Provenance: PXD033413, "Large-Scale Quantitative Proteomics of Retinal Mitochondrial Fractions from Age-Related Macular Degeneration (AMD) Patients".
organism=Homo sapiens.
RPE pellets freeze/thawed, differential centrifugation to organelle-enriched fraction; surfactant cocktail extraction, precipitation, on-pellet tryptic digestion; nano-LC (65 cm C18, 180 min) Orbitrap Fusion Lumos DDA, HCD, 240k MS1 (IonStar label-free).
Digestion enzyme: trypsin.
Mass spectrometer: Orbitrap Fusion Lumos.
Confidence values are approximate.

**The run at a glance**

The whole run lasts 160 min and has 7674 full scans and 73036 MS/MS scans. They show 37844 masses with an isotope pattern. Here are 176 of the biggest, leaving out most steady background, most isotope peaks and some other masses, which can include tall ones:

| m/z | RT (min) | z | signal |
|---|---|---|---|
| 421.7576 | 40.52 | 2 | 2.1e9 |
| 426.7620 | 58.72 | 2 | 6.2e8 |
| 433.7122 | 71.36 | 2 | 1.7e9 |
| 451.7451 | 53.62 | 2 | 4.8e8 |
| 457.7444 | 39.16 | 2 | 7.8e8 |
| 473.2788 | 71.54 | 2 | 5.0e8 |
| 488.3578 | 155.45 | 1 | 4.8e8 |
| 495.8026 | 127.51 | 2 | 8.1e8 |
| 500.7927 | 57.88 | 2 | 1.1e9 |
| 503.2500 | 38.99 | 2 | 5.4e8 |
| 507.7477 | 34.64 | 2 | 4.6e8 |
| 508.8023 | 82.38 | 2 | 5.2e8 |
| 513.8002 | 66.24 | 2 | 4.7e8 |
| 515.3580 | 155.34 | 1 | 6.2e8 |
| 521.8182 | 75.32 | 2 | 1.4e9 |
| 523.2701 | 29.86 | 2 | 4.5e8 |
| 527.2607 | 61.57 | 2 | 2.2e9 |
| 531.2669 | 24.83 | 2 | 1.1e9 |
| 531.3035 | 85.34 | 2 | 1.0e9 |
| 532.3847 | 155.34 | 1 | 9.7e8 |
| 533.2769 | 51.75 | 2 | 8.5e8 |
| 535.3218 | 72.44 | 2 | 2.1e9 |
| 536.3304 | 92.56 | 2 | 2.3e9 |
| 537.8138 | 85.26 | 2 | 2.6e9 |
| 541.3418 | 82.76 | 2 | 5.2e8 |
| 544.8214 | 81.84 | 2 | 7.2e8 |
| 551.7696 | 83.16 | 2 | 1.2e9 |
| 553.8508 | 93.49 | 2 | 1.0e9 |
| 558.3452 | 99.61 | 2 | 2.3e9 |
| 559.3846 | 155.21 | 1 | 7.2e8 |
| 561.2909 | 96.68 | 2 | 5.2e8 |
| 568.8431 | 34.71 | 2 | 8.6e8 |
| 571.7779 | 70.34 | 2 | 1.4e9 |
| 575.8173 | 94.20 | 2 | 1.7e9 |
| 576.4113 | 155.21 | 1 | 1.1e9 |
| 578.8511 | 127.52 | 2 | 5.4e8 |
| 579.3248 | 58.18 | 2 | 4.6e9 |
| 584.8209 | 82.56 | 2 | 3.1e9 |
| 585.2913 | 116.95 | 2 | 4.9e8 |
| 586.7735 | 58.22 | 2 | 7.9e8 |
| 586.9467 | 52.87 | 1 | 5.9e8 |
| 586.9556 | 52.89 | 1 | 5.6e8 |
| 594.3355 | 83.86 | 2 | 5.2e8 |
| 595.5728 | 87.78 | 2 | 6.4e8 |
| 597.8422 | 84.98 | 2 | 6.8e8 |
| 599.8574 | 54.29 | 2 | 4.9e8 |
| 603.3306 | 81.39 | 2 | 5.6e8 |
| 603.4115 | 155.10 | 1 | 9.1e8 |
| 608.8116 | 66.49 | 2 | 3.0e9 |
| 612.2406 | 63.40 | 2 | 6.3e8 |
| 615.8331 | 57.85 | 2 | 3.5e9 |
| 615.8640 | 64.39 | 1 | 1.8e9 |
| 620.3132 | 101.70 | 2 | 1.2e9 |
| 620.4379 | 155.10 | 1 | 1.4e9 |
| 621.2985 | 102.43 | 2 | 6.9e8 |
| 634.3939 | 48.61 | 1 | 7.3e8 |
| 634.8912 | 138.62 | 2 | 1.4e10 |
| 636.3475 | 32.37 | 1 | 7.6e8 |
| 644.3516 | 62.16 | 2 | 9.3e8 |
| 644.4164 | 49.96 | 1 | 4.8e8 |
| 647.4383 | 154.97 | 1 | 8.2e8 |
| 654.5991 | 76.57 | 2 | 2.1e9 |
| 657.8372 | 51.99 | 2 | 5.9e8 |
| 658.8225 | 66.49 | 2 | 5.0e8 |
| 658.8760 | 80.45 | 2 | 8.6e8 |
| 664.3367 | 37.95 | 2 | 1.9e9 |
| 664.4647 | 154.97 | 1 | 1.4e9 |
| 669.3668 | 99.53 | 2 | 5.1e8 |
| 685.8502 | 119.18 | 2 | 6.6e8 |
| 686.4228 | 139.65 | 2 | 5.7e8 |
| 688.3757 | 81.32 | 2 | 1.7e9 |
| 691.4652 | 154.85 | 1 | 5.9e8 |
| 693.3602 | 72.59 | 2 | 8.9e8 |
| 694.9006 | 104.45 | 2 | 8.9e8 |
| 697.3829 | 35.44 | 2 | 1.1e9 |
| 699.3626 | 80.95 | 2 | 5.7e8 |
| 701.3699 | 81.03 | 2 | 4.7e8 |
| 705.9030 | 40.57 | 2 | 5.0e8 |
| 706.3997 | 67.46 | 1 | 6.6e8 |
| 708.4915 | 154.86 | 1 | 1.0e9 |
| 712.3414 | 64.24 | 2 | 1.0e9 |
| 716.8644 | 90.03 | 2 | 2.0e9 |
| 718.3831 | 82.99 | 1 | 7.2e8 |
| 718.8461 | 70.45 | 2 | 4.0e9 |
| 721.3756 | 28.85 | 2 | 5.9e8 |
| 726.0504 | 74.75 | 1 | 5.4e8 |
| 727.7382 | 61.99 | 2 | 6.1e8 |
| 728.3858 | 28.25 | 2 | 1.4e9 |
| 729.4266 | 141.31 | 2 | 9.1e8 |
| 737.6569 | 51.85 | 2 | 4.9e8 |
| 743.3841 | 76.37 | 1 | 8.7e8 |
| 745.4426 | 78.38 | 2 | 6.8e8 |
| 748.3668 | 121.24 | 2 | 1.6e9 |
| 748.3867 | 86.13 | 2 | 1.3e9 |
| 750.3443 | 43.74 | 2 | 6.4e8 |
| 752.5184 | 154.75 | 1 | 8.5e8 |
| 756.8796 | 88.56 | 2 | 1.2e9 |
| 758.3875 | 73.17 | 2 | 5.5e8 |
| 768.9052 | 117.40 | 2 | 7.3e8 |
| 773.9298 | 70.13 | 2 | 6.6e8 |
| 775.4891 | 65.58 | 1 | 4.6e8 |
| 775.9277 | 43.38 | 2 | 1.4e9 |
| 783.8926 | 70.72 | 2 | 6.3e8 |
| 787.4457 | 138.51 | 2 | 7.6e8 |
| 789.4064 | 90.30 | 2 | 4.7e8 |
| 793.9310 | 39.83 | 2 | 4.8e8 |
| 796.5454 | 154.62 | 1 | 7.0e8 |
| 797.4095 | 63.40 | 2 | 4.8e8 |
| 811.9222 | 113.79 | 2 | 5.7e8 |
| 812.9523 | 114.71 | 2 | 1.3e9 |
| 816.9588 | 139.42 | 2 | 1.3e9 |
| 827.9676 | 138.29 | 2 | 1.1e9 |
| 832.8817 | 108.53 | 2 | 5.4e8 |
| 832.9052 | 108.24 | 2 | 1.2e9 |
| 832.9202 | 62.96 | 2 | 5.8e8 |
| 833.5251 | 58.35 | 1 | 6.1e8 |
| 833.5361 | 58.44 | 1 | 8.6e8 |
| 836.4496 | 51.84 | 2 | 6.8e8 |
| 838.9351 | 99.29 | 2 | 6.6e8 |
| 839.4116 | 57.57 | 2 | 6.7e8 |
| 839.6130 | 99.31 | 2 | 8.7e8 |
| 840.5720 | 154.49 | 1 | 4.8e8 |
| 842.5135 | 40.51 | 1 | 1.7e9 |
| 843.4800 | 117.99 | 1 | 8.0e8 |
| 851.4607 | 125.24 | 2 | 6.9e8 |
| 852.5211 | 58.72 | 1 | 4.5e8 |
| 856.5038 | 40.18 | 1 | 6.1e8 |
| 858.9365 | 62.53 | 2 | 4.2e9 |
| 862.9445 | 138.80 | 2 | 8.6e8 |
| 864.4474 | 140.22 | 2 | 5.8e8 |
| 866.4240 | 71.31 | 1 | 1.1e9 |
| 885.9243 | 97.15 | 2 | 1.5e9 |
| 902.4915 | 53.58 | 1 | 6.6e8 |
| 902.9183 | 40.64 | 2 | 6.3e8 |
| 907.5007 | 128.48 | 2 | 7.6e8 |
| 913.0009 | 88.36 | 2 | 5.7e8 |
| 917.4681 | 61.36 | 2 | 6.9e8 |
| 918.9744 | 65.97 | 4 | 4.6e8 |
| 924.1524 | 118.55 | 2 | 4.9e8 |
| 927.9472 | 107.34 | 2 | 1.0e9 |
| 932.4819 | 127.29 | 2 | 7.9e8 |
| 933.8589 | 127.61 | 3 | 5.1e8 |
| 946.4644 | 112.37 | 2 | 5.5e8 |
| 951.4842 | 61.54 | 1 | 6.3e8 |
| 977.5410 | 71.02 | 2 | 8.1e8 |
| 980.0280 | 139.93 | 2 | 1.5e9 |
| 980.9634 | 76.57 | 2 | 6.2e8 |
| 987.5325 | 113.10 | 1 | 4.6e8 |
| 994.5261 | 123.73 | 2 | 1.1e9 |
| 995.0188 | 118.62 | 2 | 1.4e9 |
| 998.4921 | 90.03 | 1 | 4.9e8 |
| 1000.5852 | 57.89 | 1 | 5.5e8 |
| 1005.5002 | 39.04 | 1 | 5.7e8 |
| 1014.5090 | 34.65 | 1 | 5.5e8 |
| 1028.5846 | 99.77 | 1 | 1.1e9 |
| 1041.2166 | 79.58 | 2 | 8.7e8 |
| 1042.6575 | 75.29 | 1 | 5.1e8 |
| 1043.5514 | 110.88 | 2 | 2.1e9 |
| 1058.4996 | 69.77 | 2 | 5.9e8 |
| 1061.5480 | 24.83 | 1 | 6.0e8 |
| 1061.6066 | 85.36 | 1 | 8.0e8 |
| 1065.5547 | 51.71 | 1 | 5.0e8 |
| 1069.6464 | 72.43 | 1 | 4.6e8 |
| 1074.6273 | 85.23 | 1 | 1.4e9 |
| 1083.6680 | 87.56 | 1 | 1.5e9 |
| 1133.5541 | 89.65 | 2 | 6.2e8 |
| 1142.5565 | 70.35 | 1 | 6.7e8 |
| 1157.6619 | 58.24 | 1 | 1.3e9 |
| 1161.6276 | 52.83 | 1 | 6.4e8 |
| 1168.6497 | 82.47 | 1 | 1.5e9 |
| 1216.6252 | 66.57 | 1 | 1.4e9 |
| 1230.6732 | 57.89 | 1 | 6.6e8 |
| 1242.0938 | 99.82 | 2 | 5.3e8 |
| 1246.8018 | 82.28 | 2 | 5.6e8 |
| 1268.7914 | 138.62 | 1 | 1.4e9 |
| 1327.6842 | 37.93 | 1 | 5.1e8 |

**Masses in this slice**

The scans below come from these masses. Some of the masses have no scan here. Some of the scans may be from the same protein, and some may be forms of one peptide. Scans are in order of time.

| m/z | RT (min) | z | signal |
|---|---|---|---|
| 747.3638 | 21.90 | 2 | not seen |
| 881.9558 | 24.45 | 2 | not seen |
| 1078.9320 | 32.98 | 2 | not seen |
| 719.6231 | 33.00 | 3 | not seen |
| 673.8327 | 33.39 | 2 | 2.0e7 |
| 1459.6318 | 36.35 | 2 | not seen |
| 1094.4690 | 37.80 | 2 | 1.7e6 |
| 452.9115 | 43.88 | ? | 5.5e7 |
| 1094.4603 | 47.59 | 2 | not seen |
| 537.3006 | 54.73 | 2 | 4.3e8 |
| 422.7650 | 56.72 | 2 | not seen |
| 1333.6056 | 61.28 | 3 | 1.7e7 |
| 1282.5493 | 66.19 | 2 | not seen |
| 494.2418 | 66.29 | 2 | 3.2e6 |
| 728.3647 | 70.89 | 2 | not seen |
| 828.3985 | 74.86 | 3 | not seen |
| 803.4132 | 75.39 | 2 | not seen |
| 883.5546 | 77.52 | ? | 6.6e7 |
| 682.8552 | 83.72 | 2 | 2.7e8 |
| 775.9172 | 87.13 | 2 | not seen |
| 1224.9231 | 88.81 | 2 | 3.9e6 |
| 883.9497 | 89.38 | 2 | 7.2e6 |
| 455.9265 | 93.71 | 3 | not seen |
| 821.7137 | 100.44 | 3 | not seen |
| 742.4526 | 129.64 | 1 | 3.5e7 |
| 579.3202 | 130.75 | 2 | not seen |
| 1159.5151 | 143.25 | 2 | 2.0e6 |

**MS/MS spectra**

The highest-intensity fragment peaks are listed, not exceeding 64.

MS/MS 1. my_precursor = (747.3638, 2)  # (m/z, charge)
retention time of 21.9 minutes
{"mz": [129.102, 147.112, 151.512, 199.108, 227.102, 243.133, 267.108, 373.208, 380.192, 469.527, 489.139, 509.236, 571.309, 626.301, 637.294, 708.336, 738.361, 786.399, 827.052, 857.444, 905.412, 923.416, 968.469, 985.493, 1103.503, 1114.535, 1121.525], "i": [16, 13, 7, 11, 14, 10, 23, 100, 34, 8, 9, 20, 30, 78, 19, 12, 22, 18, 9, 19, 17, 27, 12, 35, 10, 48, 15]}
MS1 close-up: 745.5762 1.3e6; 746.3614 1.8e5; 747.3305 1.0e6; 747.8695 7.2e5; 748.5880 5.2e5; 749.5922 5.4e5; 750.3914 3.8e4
Call: LEHEQASQPTPEK, probability 0.99
Marked peaks:
373.21  y3
626.30  y11^2+
1114.54  y10
985.49  y9
380.19  b3
571.31  y5
923.42  b8
267.11  EH internal
738.36  parent-H2O^2+
509.24  b4
857.44  y8
637.29  b5
786.40  y7
905.41  b8-H2O
129.10  y1-H2O
1121.53  b10
227.10  PE internal
147.11  y1
968.47  y9-NH3
708.34  b6
199.11  PT internal
1103.50  b10-H2O
243.13  b2

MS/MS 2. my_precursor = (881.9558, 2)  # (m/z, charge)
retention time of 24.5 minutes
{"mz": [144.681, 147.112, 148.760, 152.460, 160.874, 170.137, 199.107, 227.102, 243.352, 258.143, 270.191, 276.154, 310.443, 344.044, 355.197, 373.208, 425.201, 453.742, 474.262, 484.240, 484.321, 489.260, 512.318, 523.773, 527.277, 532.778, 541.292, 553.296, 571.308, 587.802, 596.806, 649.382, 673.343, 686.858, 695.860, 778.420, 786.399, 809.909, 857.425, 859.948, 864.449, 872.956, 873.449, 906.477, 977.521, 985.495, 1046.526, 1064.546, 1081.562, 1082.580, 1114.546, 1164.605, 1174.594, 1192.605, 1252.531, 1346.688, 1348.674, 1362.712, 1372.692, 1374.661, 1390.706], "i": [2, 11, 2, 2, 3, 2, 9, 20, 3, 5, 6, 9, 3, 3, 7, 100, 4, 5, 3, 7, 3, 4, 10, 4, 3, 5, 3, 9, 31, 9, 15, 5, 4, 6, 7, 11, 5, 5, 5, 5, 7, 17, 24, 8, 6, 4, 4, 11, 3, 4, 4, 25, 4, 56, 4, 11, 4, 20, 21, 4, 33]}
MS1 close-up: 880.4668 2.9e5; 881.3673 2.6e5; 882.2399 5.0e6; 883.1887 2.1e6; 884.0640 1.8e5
Against scan 1, the neutral mass is about 269.18 Da heavier. Shared peaks include that scan's y1, y3, y5, y7, y9 and y10. Moved by the same mass: that scan's b2 to 512.32 (b4 here), b3 to 649.38 (b5 here), b4 to 778.42 (b6 here), b5 to 906.48 (b7 here), b6 to 977.52 (b8 here).
Call: LRLEHEQASQPTPEK, probability 0.99
Marked peaks:
373.21  y3
1192.61  b10
1390.71  b12
571.31  y5
1164.61  a10
873.45  parent-NH3^2+
1372.69  b12-H2O
1362.71  a12
227.10  PE internal
872.96  parent-H2O^2+
596.81  b10^2+
778.42  b6
147.11  y1
1064.55  b9
512.32  b4
553.30  y5-H2O
199.11  PT internal
587.80  b10-H2O^2+
276.15  y2
906.48  b7
484.24  y9-H2O^2+
355.20  y3-H2O
695.86  b12^2+
977.52  b8
270.19  b2
686.86  b12-H2O^2+
532.78  b9^2+
786.40  y7
649.38  b5
453.74  b7^2+
258.14  y2-H2O
489.26  b8^2+
985.50  y9
1174.59  b10-H2O
425.20  PTPE internal
1046.53  b9-H2O
1114.55  y10
523.77  b9-H2O^2+
484.32  a4

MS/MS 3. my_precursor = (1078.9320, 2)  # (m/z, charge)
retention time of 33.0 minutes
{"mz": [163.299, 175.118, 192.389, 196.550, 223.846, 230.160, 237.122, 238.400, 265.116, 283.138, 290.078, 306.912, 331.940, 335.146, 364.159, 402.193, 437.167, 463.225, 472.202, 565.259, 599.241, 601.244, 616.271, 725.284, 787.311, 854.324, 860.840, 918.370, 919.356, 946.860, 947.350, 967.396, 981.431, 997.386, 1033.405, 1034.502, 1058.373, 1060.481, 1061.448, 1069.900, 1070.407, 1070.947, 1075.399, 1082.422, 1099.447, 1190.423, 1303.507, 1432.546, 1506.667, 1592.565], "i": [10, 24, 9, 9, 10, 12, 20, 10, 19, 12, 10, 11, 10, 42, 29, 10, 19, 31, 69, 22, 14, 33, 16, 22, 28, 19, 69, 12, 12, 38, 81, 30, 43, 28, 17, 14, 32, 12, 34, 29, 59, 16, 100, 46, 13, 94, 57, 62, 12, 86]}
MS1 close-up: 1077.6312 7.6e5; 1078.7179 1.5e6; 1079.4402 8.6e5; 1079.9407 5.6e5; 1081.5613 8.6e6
Call: YTGDKC[Carbamidomethyl]ELDQC[Carbamidomethyl]WEHC[Carbamidomethyl]R, probability 0.99
Marked peaks:
1075.40  y7
1190.42  y8
1592.57  y11
947.35  y6
860.84  y12^2+
472.20  y3
1432.55  y10
1070.41  parent-NH3^2+
1303.51  y9
1082.42  b9
335.15  y2
946.86  y14^2+
601.24  y4
1058.37  y7-NH3
967.40  b8
1069.90  parent-H2O^2+
997.39  y15^2+
787.31  y5
175.12  y1
725.28  b6
565.26  b5
237.12  a2
854.32  b7
437.17  b4
265.12  b2
918.37  y13^2+
402.19  TGDK internal
290.08  C[Carbamidomethyl]E internal

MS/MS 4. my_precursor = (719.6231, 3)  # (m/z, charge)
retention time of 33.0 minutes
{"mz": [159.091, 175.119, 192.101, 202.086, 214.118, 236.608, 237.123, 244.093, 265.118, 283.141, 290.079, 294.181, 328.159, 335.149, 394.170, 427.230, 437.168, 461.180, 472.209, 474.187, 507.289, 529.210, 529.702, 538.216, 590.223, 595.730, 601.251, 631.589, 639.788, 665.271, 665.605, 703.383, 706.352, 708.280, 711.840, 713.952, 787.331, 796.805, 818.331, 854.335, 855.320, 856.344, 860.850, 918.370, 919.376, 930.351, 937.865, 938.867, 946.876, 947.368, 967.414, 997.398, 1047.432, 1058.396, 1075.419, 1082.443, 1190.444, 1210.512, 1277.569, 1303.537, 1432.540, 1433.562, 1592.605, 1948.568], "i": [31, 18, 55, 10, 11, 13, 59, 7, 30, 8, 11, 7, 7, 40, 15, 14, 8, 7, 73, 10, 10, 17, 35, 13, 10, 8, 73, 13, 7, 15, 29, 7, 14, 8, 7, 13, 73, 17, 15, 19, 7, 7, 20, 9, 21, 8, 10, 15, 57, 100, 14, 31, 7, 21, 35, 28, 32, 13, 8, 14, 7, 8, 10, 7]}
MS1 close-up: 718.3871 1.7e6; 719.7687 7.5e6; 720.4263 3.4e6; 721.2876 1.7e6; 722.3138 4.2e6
The same neutral mass as scan 3, in a different charge state and at about the same time. The peaks in common include that scan's y4, y6, y7, y8, y12^2+, y13^2+, y14^2+ and y15^2+.
Call: YTGDKC[Carbamidomethyl]ELDQC[Carbamidomethyl]WEHC[Carbamidomethyl]R, probability 0.99
Marked peaks:
947.37  y6
787.33  y5
601.25  y4
472.21  y3
237.12  a2
946.88  y14^2+
335.15  y2
1075.42  y7
529.70  y7-NH3^2+
1190.44  y8
997.40  y15^2+
159.09  Imm-W
265.12  b2
665.61  y15^3+ M+1
1082.44  b9
1058.40  y7-NH3
860.85  y12^2+
854.34  b7
175.12  y1
796.81  y11^2+
529.21  y7-H2O^2+
665.27  y15^3+
394.17  y5^2+
967.41  b8
1303.54  y9
1210.51  b10
236.61  y3^2+
538.22  y7^2+
713.95  parent-NH3^3+
631.59  y14^3+
290.08  C[Carbamidomethyl]E internal
474.19  y6^2+
1592.61  y11
937.87  y14-H2O^2+
918.37  y13^2+
437.17  b4
595.73  y8^2+
461.18  GDKC[Carbamidomethyl] internal
244.09  DQ internal

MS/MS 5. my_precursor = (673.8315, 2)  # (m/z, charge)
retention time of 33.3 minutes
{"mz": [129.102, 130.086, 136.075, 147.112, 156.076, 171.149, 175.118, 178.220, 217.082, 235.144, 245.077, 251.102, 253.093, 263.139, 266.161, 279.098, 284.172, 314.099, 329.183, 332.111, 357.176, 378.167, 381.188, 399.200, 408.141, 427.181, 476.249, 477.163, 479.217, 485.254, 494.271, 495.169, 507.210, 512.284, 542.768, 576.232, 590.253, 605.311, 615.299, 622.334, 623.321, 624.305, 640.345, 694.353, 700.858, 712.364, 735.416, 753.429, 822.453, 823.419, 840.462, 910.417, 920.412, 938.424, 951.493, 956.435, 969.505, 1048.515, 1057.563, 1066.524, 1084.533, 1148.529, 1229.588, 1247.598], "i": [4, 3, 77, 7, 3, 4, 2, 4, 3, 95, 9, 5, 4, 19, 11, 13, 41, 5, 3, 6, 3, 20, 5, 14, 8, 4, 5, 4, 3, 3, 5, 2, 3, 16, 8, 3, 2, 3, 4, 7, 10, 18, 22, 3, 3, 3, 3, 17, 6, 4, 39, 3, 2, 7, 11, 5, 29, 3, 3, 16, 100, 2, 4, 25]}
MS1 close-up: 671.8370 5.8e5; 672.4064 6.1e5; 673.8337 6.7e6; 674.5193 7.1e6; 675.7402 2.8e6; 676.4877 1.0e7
Call: VYDESIQLDHK, probability 0.99
Marked peaks:
1084.53  y9
235.14  a2
136.08  Imm-Y
284.17  y2
840.46  y7
969.51  y8
1247.60  y10
640.35  y5
378.17  b3
263.14  b2
624.31  y10^2+
753.43  y6
1066.52  y9-H2O
512.28  y4
399.20  y3
279.10  YD internal
266.16  y2-H2O
951.49  y8-H2O
623.32  y5-NH3
245.08  DE internal
542.77  y9^2+
408.14  YDE internal
622.33  y5-H2O
147.11  y1
822.45  y7-H2O
332.11  DES internal
314.10  DES-H2O internal
476.25  y8-H2O^2+
251.10  YD-CO internal
381.19  y3-H2O
494.27  y4-H2O
129.10  y1-H2O
1229.59  y10-H2O
253.09  DH internal
615.30  y10-H2O^2+
485.25  y8^2+
507.21  b4
735.42  y6-H2O
217.08  ES internal
130.09  y1-NH3
576.23  b5-H2O
479.22  a4
357.18  QLD internal
329.18  SIQ internal

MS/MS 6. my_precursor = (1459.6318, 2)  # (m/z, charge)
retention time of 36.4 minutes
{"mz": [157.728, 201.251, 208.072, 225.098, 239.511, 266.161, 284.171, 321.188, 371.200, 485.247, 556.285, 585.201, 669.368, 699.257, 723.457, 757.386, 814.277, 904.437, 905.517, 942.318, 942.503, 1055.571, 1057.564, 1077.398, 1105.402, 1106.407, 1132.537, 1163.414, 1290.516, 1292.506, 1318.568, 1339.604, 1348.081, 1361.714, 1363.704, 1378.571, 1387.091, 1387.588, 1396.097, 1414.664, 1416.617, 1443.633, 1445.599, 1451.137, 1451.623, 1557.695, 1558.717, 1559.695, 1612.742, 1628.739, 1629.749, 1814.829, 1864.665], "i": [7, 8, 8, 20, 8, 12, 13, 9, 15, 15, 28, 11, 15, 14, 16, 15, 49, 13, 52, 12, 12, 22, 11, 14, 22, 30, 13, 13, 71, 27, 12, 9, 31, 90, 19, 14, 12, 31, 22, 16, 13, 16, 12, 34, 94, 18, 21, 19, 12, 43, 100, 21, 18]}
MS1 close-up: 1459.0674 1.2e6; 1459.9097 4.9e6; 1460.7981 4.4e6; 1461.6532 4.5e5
Call: SHAC[Carbamidomethyl]ENDQYGKPGGC[Carbamidomethyl]SDIC[Carbamidomethyl]LLANSHK, probability 0.99
Marked peaks:
1290.52  b11
814.28  b7
1628.74  y15
1451.14  parent-NH3^2+
1387.59  b12
1106.41  b9 M+1
556.29  y5
1105.40  b9
1055.57  y9
225.10  b2
371.20  y3
669.37  y6
485.25  y4
699.26  b6
1077.40  a9
284.17  y2
266.16  y2-H2O
585.20  b5

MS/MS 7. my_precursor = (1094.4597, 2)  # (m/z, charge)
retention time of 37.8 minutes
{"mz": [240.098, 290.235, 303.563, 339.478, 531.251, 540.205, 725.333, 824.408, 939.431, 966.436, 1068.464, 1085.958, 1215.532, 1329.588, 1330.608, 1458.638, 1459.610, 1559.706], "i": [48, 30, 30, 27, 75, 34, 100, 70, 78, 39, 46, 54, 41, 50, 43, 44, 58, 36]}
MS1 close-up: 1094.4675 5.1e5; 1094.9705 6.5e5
Call: EQAGGDATENFEDVGHSTD[Dehydrated]AR, probability 0.20 or EQAGGDATENFEDVGHST[Dehydrated]DAR, probability 0.10 or EQAGGDATENFEDVGHS[Dehydrated]TDAR, probability 0.05
The doubt is over which residue is modified.
Marked peaks for the first candidate:
725.33  y7
939.43  y9
531.25  y5
824.41  y8
1085.96  parent-NH3^2+
1329.59  y12
240.10  b2-H2O
1068.46  y10
1458.64  y13
1215.53  y11
540.21  b6-H2O

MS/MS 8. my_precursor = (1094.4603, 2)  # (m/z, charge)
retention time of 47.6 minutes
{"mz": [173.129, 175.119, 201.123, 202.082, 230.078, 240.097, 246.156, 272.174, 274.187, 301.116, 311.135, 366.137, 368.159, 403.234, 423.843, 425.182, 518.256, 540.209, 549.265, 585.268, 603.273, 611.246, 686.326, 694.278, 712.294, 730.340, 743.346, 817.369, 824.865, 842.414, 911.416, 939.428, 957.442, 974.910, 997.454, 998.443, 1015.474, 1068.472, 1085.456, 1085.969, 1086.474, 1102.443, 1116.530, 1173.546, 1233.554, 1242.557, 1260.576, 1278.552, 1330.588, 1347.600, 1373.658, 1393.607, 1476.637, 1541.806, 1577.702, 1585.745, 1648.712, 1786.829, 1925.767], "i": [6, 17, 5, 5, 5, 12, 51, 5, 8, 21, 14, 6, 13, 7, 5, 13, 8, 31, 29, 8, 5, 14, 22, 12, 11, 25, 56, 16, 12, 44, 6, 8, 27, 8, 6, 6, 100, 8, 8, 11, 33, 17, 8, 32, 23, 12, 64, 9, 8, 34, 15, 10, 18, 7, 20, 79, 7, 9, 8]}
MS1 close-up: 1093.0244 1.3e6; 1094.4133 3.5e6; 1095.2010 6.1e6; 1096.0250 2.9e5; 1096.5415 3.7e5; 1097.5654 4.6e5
Call: [Glu->pyro-Glu]-EQAGGDATENFEDVGHSTDAR, probability 0.75
Marked peaks:
743.35  y7
246.16  y2
842.41  y8
1347.60  y12
1086.47  y10
540.21  b6
549.27  y5
957.44  y9
1233.55  y11
686.33  y6
301.12  AGGD internal
1577.70  y14
1476.64  y13
1102.44  b11
175.12  y1
311.14  b3
611.25  b7
425.18  b5
368.16  b4
824.87  y15^2+
240.10  b2
694.28  b8-H2O
1085.97  parent-NH3^2+
712.29  b8
1330.59  y12-NH3
974.91  y19^2+
1925.77  b19-NH3
939.43  y9-H2O
1068.47  y10-H2O
1085.46  parent-H2O^2+
1648.71  y15
230.08  GGD internal

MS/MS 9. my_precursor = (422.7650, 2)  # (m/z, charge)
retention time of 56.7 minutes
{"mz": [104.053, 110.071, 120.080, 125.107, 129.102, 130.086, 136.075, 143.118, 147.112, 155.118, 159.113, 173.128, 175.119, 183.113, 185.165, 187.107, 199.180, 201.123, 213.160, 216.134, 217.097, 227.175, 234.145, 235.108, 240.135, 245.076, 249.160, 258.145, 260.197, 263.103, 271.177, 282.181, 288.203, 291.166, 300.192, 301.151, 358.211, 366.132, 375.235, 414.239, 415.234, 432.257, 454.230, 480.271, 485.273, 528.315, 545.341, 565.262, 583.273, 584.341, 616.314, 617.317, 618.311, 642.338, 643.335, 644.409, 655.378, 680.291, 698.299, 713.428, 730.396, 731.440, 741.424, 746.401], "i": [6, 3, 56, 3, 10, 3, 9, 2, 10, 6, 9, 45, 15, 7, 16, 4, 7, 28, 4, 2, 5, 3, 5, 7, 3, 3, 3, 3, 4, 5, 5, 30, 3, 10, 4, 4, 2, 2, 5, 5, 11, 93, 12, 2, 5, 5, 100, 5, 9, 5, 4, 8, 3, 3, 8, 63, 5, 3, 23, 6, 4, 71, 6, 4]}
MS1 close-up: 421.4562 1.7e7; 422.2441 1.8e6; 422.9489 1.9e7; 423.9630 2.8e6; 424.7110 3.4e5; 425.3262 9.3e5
Call: LSVIGSIR, probability 0.99
Marked peaks:
545.34  y5
432.26  y4
731.44  y7
644.41  y6
173.13  a2
282.18  b3-H2O
201.12  b2
185.17  VI-CO internal
175.12  y1
415.23  y4-NH3
159.11  SV-CO internal
183.11  b2-H2O
713.43  y7-H2O
528.32  y5-NH3
375.24  y3
271.18  y2-NH3
300.19  b3
213.16  VI internal
187.11  SV internal
240.14  IGS-H2O internal
258.15  IGS internal
288.20  y2
358.21  y3-NH3

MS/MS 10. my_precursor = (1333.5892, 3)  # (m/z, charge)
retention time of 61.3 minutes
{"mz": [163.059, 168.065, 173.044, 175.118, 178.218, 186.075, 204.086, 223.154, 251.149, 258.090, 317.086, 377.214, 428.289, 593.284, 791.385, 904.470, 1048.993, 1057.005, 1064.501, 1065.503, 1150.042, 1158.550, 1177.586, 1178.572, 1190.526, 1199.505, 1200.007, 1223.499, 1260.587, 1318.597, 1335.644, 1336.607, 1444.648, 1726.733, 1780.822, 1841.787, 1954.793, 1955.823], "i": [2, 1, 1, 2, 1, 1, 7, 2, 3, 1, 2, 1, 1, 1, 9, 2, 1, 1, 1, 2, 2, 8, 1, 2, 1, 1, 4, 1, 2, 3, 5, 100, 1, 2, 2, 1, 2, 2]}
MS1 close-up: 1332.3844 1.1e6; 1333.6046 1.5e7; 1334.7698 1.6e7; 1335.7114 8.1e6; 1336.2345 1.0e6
Call: VYDESIQLDHKGTNPC[Carbamidomethyl]SVNN[Deamidated]GDC[Carbamidomethyl]SQLC[Carbamidomethyl]LPTSETTR via the M+2 peak, probability 0.40 or VYDESIQLDHKGTNPC[Carbamidomethyl]SVN[Deamidated]NGDC[Carbamidomethyl]SQLC[Carbamidomethyl]LPTSETTR via the M+2 peak, probability 0.10 or VYDESIQLDHKGTN[Deamidated]PC[Carbamidomethyl]SVNNGDC[Carbamidomethyl]SQLC[Carbamidomethyl]LPTSETTR via the M+2 peak, probability 0.05
Marked peaks for the first candidate:
791.39  y7
1065.50  y9 M+1
904.47  y8
175.12  y1
593.28  y5
1177.59  y10
1064.50  y9
377.21  y3

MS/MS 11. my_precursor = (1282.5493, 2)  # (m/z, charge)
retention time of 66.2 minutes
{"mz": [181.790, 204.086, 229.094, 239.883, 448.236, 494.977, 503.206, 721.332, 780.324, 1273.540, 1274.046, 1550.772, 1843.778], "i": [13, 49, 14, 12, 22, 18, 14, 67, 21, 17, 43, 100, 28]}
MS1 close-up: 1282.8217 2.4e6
Call: RGC[Carbamidomethyl]EPSC[Carbamidomethyl]LTYGQTFADGTDLC[Carbamidomethyl]R, probability 0.60
Marked peaks:
721.33  y6
1274.05  parent-NH3^2+
1843.78  b16
448.24  y3
1273.54  parent-H2O^2+
503.21  b4

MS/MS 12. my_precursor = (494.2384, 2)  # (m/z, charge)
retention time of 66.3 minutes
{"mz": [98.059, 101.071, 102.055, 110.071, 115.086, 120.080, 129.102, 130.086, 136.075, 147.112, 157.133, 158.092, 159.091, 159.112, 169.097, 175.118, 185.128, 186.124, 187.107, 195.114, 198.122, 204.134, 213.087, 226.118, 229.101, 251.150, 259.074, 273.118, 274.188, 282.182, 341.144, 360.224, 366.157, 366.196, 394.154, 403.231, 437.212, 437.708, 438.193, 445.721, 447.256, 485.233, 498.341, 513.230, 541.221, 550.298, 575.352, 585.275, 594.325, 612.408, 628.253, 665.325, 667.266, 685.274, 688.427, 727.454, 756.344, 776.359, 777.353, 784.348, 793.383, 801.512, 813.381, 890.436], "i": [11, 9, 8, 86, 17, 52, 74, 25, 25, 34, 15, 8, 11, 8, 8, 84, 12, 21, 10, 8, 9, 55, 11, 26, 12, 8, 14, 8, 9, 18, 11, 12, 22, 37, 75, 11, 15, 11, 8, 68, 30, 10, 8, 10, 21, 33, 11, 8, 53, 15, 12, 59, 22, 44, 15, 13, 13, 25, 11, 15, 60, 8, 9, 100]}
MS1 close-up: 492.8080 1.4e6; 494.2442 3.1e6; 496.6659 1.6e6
Call: C[Pyro-carbamidomethyl]LHFSGVGK, probability 0.75
Marked peaks:
110.07  Imm-H
394.15  b3
129.10  y1-H2O
204.13  y2
594.33  y6
120.08  Imm-F
685.27  b6
366.20  y7^2+
147.11  y1
447.26  y5
130.09  y1-NH3
667.27  b6-H2O
366.16  a3
186.12  y2-H2O
541.22  b4
784.35  b7
756.34  a7
628.25  b5
360.22  y4
229.10  a2
485.23  parent-H2O^2+
513.23  a4
187.11  y2-NH3

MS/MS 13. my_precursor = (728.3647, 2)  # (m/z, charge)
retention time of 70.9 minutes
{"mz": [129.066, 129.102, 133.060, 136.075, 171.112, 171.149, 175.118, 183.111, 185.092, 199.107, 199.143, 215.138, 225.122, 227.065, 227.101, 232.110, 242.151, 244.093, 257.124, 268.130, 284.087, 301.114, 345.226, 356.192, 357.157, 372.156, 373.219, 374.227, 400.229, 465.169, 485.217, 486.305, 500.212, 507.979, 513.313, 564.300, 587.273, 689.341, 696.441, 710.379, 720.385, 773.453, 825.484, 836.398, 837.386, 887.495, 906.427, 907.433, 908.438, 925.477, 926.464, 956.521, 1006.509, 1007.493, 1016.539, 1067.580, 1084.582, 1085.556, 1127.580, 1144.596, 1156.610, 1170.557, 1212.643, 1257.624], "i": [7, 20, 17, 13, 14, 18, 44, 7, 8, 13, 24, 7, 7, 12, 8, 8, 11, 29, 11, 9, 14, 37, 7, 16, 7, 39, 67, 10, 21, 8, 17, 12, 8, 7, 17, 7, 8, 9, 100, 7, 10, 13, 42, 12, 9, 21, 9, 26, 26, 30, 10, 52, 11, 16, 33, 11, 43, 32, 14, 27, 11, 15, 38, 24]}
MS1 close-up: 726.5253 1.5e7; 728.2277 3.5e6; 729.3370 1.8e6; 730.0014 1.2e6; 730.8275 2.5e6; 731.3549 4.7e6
Call: DQGAQMEPLLPTR, probability 0.99
Marked peaks:
696.44  y6
373.22  y3
956.52  y8
175.12  y1
1084.58  y9
825.48  y7
1212.64  y11
301.11  b3
244.09  b2
356.19  y3-NH3
284.09  b3-NH3
171.11  PT-CO internal
199.11  PT internal
486.31  y4
227.07  b2-NH3
257.12  QGA internal
227.10  EP internal
500.21  b5
129.07  GA internal

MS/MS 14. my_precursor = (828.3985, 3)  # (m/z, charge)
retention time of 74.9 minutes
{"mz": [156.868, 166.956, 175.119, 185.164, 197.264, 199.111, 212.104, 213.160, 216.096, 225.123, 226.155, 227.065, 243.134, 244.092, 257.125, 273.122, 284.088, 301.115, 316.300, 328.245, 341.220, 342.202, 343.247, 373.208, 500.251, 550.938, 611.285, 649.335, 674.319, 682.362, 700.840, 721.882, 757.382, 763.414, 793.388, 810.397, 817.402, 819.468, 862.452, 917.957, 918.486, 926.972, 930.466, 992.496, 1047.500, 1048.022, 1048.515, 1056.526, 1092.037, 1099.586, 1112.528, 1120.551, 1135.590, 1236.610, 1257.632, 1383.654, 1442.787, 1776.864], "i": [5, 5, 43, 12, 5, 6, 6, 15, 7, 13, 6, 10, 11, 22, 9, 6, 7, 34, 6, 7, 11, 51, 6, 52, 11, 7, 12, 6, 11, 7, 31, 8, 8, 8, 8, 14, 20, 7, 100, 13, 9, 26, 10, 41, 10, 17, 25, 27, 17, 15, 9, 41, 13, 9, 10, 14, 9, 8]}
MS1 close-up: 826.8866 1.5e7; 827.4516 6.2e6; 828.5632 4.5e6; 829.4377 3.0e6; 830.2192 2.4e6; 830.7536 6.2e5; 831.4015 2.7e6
Against scan 13, this peptide measures about 1027.46 Da heavier. Recurring here: that scan's b2, b3 and y1.
Call: DQGAQMEPLLPTRNDEEAVVDR, probability 0.90
Marked peaks:
862.45  y15^2+
175.12  y1
992.50  y17^2+
1120.55  y20^2+
301.12  b3
700.84  y12^2+
1056.53  y18^2+
926.97  y16^2+
244.09  b2
817.40  y7
1092.04  y19^2+
1383.65  y12-NH3
917.96  y16-H2O^2+
227.07  b2-NH3
257.13  QGA internal
757.38  y13^2+
284.09  b3-NH3
216.10  a2
273.12  a3

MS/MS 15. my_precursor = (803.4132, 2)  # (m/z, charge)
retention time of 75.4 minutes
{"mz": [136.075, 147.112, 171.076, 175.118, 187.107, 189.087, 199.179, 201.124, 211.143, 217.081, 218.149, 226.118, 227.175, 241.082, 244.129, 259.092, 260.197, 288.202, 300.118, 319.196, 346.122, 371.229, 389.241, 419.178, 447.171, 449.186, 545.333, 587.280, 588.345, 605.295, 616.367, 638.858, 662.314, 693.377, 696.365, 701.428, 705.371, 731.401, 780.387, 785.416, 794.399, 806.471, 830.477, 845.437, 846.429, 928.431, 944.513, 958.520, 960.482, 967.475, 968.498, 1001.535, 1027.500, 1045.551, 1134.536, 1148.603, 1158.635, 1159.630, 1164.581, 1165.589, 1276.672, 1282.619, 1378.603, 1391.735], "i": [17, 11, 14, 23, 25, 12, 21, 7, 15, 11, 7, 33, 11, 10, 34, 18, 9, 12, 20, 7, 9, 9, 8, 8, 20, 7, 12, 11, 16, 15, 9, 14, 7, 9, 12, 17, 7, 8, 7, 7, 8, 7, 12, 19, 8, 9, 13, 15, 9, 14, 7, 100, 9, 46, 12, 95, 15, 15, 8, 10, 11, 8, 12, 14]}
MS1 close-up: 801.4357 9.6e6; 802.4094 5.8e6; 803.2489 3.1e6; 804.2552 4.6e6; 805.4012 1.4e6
Call: DVDKFGNEITQLAR, probability 0.99
Marked peaks:
1001.54  y9
1148.60  y10
187.11  a2
175.12  y1
701.43  y6
588.35  y5
605.30  b5
1391.74  y12
638.86  y11^2+
944.51  y8
696.37  y12^2+
830.48  y7
587.28  b5-H2O
662.31  b6

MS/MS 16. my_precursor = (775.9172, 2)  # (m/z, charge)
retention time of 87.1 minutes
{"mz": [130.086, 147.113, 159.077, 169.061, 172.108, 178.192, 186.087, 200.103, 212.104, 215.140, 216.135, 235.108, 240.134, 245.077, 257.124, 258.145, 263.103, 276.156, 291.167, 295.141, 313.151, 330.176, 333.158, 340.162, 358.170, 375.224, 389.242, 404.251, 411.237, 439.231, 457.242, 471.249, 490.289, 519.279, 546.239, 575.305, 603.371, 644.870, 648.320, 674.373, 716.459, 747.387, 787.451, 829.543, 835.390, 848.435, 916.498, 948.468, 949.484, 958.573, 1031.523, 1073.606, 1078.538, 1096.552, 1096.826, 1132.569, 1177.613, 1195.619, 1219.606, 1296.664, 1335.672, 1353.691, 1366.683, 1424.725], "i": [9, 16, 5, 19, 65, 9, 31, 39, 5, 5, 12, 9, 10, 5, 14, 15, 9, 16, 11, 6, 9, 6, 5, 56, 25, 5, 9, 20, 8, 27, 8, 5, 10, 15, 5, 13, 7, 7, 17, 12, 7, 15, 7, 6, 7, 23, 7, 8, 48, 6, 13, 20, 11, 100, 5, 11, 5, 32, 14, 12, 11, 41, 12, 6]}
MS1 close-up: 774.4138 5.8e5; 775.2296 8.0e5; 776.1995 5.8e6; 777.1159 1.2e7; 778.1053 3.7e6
Call: FDSKDEILLTLEK, probability 0.99
Marked peaks:
1073.61  y9
147.11  y1
276.16  y2
258.15  y2-H2O
490.29  y4
130.09  y1-NH3
389.24  y3
263.10  b2
235.11  a2
948.47  b8
716.46  y6
644.87  y11^2+
603.37  y5
835.39  b7
829.54  y7
958.57  y8
Looks chimeric with: GQFSTDELVAEVEK [z=2] - b2 186.09, b3 333.16, y3 375.22, y5 575.31, y6 674.37, y8 916.50, y9 1031.52, y10 1132.57, y11 1219.61, y12 1366.68

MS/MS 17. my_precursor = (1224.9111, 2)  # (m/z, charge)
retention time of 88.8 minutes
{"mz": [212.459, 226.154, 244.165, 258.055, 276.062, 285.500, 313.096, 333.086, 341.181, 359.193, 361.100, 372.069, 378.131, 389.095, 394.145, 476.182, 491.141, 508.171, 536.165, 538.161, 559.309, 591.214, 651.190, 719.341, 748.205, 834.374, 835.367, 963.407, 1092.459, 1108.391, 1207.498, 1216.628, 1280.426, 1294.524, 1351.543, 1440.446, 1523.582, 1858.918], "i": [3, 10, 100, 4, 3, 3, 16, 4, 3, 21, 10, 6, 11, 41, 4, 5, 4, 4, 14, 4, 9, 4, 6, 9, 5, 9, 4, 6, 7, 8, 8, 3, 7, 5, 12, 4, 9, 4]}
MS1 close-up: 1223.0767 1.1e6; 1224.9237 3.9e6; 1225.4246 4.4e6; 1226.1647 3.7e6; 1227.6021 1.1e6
Call: C[Carbamidomethyl]N[Ammonia-loss]MFDDC[Carbamidomethyl]GDGSDEEDC[Carbamidomethyl]SIDPK, probability 0.75
Marked peaks:
244.17  y2
389.10  b3
359.19  y3
536.17  b4
1351.54  y12
378.13  FDD internal
226.15  y2-H2O
361.10  a3
1523.58  y14
834.37  y7
559.31  y5
719.34  y6
1207.50  y10
1092.46  y9
651.19  b5
963.41  y8
372.07  b3-NH3
476.18  DC[Carbamidomethyl]SI internal
1294.52  y11
748.21  b6-H2O
508.17  a4
538.16  FDDC[Carbamidomethyl] internal
258.06  b2
394.15  MFD internal
333.09  DC[Carbamidomethyl]G internal
341.18  y3-H2O

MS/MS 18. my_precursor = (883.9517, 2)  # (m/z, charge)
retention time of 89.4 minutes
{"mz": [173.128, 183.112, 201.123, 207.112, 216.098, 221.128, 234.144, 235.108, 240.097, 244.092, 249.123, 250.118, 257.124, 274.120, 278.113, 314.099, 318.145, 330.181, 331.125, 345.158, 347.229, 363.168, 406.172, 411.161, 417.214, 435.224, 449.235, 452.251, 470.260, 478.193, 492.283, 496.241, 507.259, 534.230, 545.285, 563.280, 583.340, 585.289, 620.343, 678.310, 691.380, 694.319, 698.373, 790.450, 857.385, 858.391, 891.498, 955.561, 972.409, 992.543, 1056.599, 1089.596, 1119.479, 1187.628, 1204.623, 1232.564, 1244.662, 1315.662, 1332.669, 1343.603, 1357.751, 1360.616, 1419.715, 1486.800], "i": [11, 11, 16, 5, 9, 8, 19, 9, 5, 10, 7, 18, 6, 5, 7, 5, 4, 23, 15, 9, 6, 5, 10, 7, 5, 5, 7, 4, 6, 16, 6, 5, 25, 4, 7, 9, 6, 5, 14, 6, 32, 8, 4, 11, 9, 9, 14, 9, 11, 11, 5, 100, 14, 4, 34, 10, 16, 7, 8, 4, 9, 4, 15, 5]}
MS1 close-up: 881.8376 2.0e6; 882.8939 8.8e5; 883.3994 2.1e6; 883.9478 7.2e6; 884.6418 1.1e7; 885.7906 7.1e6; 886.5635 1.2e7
Call: VTFSQDPTTVALC[Carbamidomethyl]ISK, probability 0.99
Marked peaks:
1089.60  y10
1204.62  y11
691.38  y6
507.26  y4
330.18  b3-H2O
234.14  y2
201.12  b2
478.19  FSQD internal
1419.72  y13
331.13  SQD internal
620.34  y5
891.50  y8
183.11  b2-H2O
790.45  y7
173.13  a2
992.54  y9
244.09  QD internal
216.10  SQ internal
858.39  b8-H2O
563.28  b5
345.16  ALC[Carbamidomethyl] internal
235.11  FS internal
221.13  TF-CO internal
1315.66  y12-NH3
249.12  TF internal
347.23  y3
470.26  PTTVA internal
678.31  b6
583.34  PTTVAL internal
417.21  b4-H2O
207.11  FS-CO internal
435.22  b4
363.17  FSQ internal
274.12  LC[Carbamidomethyl] internal
Looks chimeric with: NYQQLFDYMNSQSK [z=2] - b2 278.11, b3 406.17, y4 449.24, b4 534.23, y6 694.32, y7 857.39, y8 972.41, y9 1119.48, y10 1232.56, y11 1360.62

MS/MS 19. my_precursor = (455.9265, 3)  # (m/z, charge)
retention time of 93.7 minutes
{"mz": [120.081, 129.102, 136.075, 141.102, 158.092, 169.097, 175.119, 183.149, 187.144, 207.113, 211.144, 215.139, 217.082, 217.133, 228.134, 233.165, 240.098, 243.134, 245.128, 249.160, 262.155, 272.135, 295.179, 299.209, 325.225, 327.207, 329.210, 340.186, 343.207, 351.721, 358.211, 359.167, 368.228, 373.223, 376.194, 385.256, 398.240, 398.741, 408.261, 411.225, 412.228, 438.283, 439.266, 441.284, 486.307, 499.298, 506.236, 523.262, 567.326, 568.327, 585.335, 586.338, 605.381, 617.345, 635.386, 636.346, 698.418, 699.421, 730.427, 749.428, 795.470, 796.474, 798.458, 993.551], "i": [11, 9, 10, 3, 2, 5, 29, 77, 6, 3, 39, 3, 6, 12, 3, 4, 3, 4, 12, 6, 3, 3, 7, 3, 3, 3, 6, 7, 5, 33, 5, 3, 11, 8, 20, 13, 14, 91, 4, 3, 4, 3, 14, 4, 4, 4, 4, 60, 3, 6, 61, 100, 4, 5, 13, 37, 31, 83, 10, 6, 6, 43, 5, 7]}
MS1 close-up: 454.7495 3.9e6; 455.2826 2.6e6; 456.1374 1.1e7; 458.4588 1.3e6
Call: PFKPFIIFSNR, probability 0.99
Marked peaks:
523.26  y4
636.35  y5
175.12  y1
376.19  y3
217.13  a2
245.13  b2
120.08  Imm-F
730.43  b6
373.22  b3
993.55  y8
749.43  y6
617.35  b5
358.21  PFI internal
486.31  KPFI internal
506.24  y4-NH3
272.14  y2-NH3
359.17  y3-NH3
158.09  y1-NH3

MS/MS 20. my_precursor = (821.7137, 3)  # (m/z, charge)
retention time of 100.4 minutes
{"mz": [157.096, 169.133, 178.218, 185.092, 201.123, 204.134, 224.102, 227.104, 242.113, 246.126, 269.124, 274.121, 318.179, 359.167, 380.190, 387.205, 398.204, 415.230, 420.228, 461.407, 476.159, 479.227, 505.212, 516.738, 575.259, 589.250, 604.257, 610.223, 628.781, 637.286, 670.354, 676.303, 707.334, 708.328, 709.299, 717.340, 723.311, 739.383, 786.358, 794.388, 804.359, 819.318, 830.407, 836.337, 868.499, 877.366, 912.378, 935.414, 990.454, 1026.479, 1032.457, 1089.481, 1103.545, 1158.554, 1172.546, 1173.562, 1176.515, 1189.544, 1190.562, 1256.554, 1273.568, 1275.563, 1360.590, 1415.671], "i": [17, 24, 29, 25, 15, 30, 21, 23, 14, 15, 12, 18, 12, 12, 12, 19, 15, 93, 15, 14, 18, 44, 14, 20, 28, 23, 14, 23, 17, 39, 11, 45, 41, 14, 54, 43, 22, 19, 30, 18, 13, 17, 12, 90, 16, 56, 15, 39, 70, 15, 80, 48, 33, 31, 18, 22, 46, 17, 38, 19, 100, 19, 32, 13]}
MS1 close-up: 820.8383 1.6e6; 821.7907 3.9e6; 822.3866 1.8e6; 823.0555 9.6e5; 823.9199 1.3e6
Call: KC[Carbamidomethyl]EWLC[Carbamidomethyl]LLSPSGPVC[Carbamidomethyl]TC[Carbamidomethyl]PNGK, probability 0.99
Marked peaks:
1273.57  y12
415.23  y4
836.34  y7
1032.46  y9
990.45  b7
877.37  b6
1089.48  y10
1176.52  y11
676.30  y6
717.34  b5
707.33  b12-H2O^2+
637.29  y12^2+
935.41  y8
1190.56  b9
1103.55  b8
1360.59  y13
204.13  y2
575.26  y5
185.09  SP internal
1173.56  b9-NH3
224.10  PSG-H2O internal
516.74  y9^2+
387.21  LC[Carbamidomethyl]L internal
1256.55  y12-NH3
1172.55  b9-H2O
274.12  LC[Carbamidomethyl] internal
476.16  C[Carbamidomethyl]EW internal
628.78  y12-NH3^2+
819.32  y7-NH3
157.10  SP-CO internal
201.12  LS internal
246.13  LC[Carbamidomethyl]-CO internal
398.20  y4-NH3
604.26  b4
242.11  PSG internal
318.18  y3
359.17  b5^2+
269.12  PNG internal

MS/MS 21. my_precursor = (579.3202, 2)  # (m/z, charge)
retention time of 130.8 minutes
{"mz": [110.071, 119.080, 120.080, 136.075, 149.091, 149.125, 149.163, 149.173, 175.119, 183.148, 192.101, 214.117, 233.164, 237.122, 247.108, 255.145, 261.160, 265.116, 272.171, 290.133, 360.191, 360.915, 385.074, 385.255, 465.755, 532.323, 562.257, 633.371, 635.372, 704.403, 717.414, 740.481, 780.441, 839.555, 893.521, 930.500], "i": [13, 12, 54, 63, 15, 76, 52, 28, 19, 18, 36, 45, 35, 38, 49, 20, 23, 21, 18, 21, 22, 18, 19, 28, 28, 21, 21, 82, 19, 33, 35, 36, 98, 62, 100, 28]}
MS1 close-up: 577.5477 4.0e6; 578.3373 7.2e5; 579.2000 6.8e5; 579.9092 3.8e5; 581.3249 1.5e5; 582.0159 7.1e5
Call: YTLFTFLPR, probability 0.99
Marked peaks:
893.52  y7
780.44  y6
633.37  y5
136.08  Imm-Y
120.08  Imm-F
247.11  b2-H2O
237.12  a2
233.16  LF-CO internal
385.26  y3
261.16  LF internal
360.19  b3-H2O
532.32  y4
265.12  b2
255.15  y2-NH3
175.12  y1
272.17  y2

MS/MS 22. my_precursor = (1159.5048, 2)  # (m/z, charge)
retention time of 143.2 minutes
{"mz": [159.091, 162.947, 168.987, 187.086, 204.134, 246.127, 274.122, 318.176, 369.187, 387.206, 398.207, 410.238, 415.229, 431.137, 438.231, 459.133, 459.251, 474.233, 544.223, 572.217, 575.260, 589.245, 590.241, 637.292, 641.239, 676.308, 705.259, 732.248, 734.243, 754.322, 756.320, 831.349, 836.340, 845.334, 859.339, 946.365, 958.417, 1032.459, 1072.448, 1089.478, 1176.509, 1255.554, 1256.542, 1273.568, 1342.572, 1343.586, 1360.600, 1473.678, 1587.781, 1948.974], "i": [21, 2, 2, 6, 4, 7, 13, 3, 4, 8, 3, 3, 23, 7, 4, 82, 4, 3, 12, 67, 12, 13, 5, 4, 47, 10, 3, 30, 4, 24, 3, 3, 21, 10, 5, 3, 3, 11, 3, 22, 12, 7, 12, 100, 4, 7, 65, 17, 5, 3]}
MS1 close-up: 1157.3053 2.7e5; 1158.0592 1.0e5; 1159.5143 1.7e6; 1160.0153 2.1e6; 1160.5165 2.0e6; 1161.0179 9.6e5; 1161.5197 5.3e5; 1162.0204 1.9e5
Relative to scan 20, this peptide measures about 145.12 Da lighter. Shared peaks include that scan's y6, y7, y9, y10, y11, y12, y12^2+ and y13. Shifted by that mass: scan 20's b4 to 459.13 (b3 here), b5 to 572.22 (b4 here), b6 to 732.25 (b5 here), b7 to 845.33 (b6 here), b8 to 958.42 (b7 here).
Call: C[Pyro-carbamidomethyl]EWLC[Carbamidomethyl]LLSPSGPVC[Carbamidomethyl]TC[Carbamidomethyl]PNGK, probability 0.70
Marked peaks:
1273.57  y12
459.13  b3
572.22  b4
1360.60  y13
732.25  b5
415.23  y4
1089.48  y10
836.34  y7
159.09  Imm-W
1473.68  y14
589.25  EWLC[Carbamidomethyl] internal
274.12  LC[Carbamidomethyl] internal
575.26  y5
1176.51  y11
544.22  a4
1256.54  y12-NH3
1032.46  y9
845.33  b6
676.31  y6
387.21  LC[Carbamidomethyl]L internal
1255.55  y12-H2O
246.13  LC[Carbamidomethyl]-CO internal
431.14  a3
637.29  y12^2+
204.13  y2
1342.57  y13-H2O
438.23  PSGPV internal
318.18  y3
1072.45  y10-NH3
958.42  b7
398.21  y4-NH3

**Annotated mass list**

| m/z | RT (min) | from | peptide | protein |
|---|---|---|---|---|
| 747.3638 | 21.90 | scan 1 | LEHEQASQPTPEK | DTNA (or a close relative) |
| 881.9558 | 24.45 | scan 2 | LRLEHEQASQPTPEK | DTNA (or a close relative) |
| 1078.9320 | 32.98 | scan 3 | YTGDKC[Carbamidomethyl]ELDQC[Carbamidomethyl]WEHC[Carbamidomethyl]R | LRP1 |
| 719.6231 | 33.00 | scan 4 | YTGDKC[Carbamidomethyl]ELDQC[Carbamidomethyl]WEHC[Carbamidomethyl]R | LRP1 |
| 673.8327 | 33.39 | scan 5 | VYDESIQLDHK | LRP1 |
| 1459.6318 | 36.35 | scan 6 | SHAC[Carbamidomethyl]ENDQYGKPGGC[Carbamidomethyl]SDIC[Carbamidomethyl]LLANSHK | LRP1 |
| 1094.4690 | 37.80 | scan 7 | EQAGGDATENFEDVGHSTD[Dehydrated]AR (only a guess) | CYB5A, if the peptide is right |
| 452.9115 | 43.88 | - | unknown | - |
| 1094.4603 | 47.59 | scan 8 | [Glu->pyro-Glu]-EQAGGDATENFEDVGHSTDAR (uncertain) | CYB5A, if the peptide is right |
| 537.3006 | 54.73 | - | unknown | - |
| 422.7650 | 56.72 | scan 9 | LSVIGSIR | LRP1 |
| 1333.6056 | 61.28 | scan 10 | VYDESIQLDHKGTNPC[Carbamidomethyl]SVNN[Deamidated]GDC[Carbamidomethyl]SQLC[Carbamidomethyl]LPTSETTR via the M+2 peak (only a guess) | LRP1, if the peptide is right |
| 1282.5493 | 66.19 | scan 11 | RGC[Carbamidomethyl]EPSC[Carbamidomethyl]LTYGQTFADGTDLC[Carbamidomethyl]R (uncertain) | RTBDN, if the peptide is right |
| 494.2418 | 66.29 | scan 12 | C[Pyro-carbamidomethyl]LHFSGVGK (uncertain) | RCC1L, if the peptide is right |
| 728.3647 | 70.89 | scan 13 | DQGAQMEPLLPTR | SLC4A10 |
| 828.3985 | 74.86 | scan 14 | DQGAQMEPLLPTRNDEEAVVDR | SLC4A10 |
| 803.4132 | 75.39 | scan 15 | DVDKFGNEITQLAR | NPLOC4 |
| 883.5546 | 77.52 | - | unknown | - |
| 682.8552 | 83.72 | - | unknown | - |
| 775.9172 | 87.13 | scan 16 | FDSKDEILLTLEK | PMPCA |
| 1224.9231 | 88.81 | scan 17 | C[Carbamidomethyl]N[Ammonia-loss]MFDDC[Carbamidomethyl]GDGSDEEDC[Carbamidomethyl]SIDPK (uncertain) | LRP1, if the peptide is right |
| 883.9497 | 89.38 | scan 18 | VTFSQDPTTVALC[Carbamidomethyl]ISK | NECTIN2 |
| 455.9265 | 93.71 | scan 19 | PFKPFIIFSNR | LRP1 |
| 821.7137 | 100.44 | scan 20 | KC[Carbamidomethyl]EWLC[Carbamidomethyl]LLSPSGPVC[Carbamidomethyl]TC[Carbamidomethyl]PNGK | LRP1 |
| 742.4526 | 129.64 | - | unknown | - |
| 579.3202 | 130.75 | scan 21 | YTLFTFLPR | ATP10B |
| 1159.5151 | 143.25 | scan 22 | C[Pyro-carbamidomethyl]EWLC[Carbamidomethyl]LLSPSGPVC[Carbamidomethyl]TC[Carbamidomethyl]PNGK (uncertain) | LRP1, if the peptide is right |

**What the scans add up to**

- Scans 1 and 2: 2 peptides of Dystrobrevin alpha (DTNA, Q9Y4J8). These scans cover residues 493-507 of its 743 residues. Each could also come from a close relative.
- Scans 3, 4, 5, 6, 9, 19 and 20: 6 peptides of Prolow-density lipoprotein receptor-related protein 1 (LRP1, Q07954). These scans cover residues 475-500, 1266-1276, 1835-1845, 4066-4073, 4155-4175 and 4226-4241 of its 4544 residues. Scans 10, 17 and 22 may belong here too.
- Scans 13 and 14: 2 peptides of Sodium-driven chloride bicarbonate exchanger (SLC4A10, Q6U841). These scans cover residues 5-26 of its 1118 residues.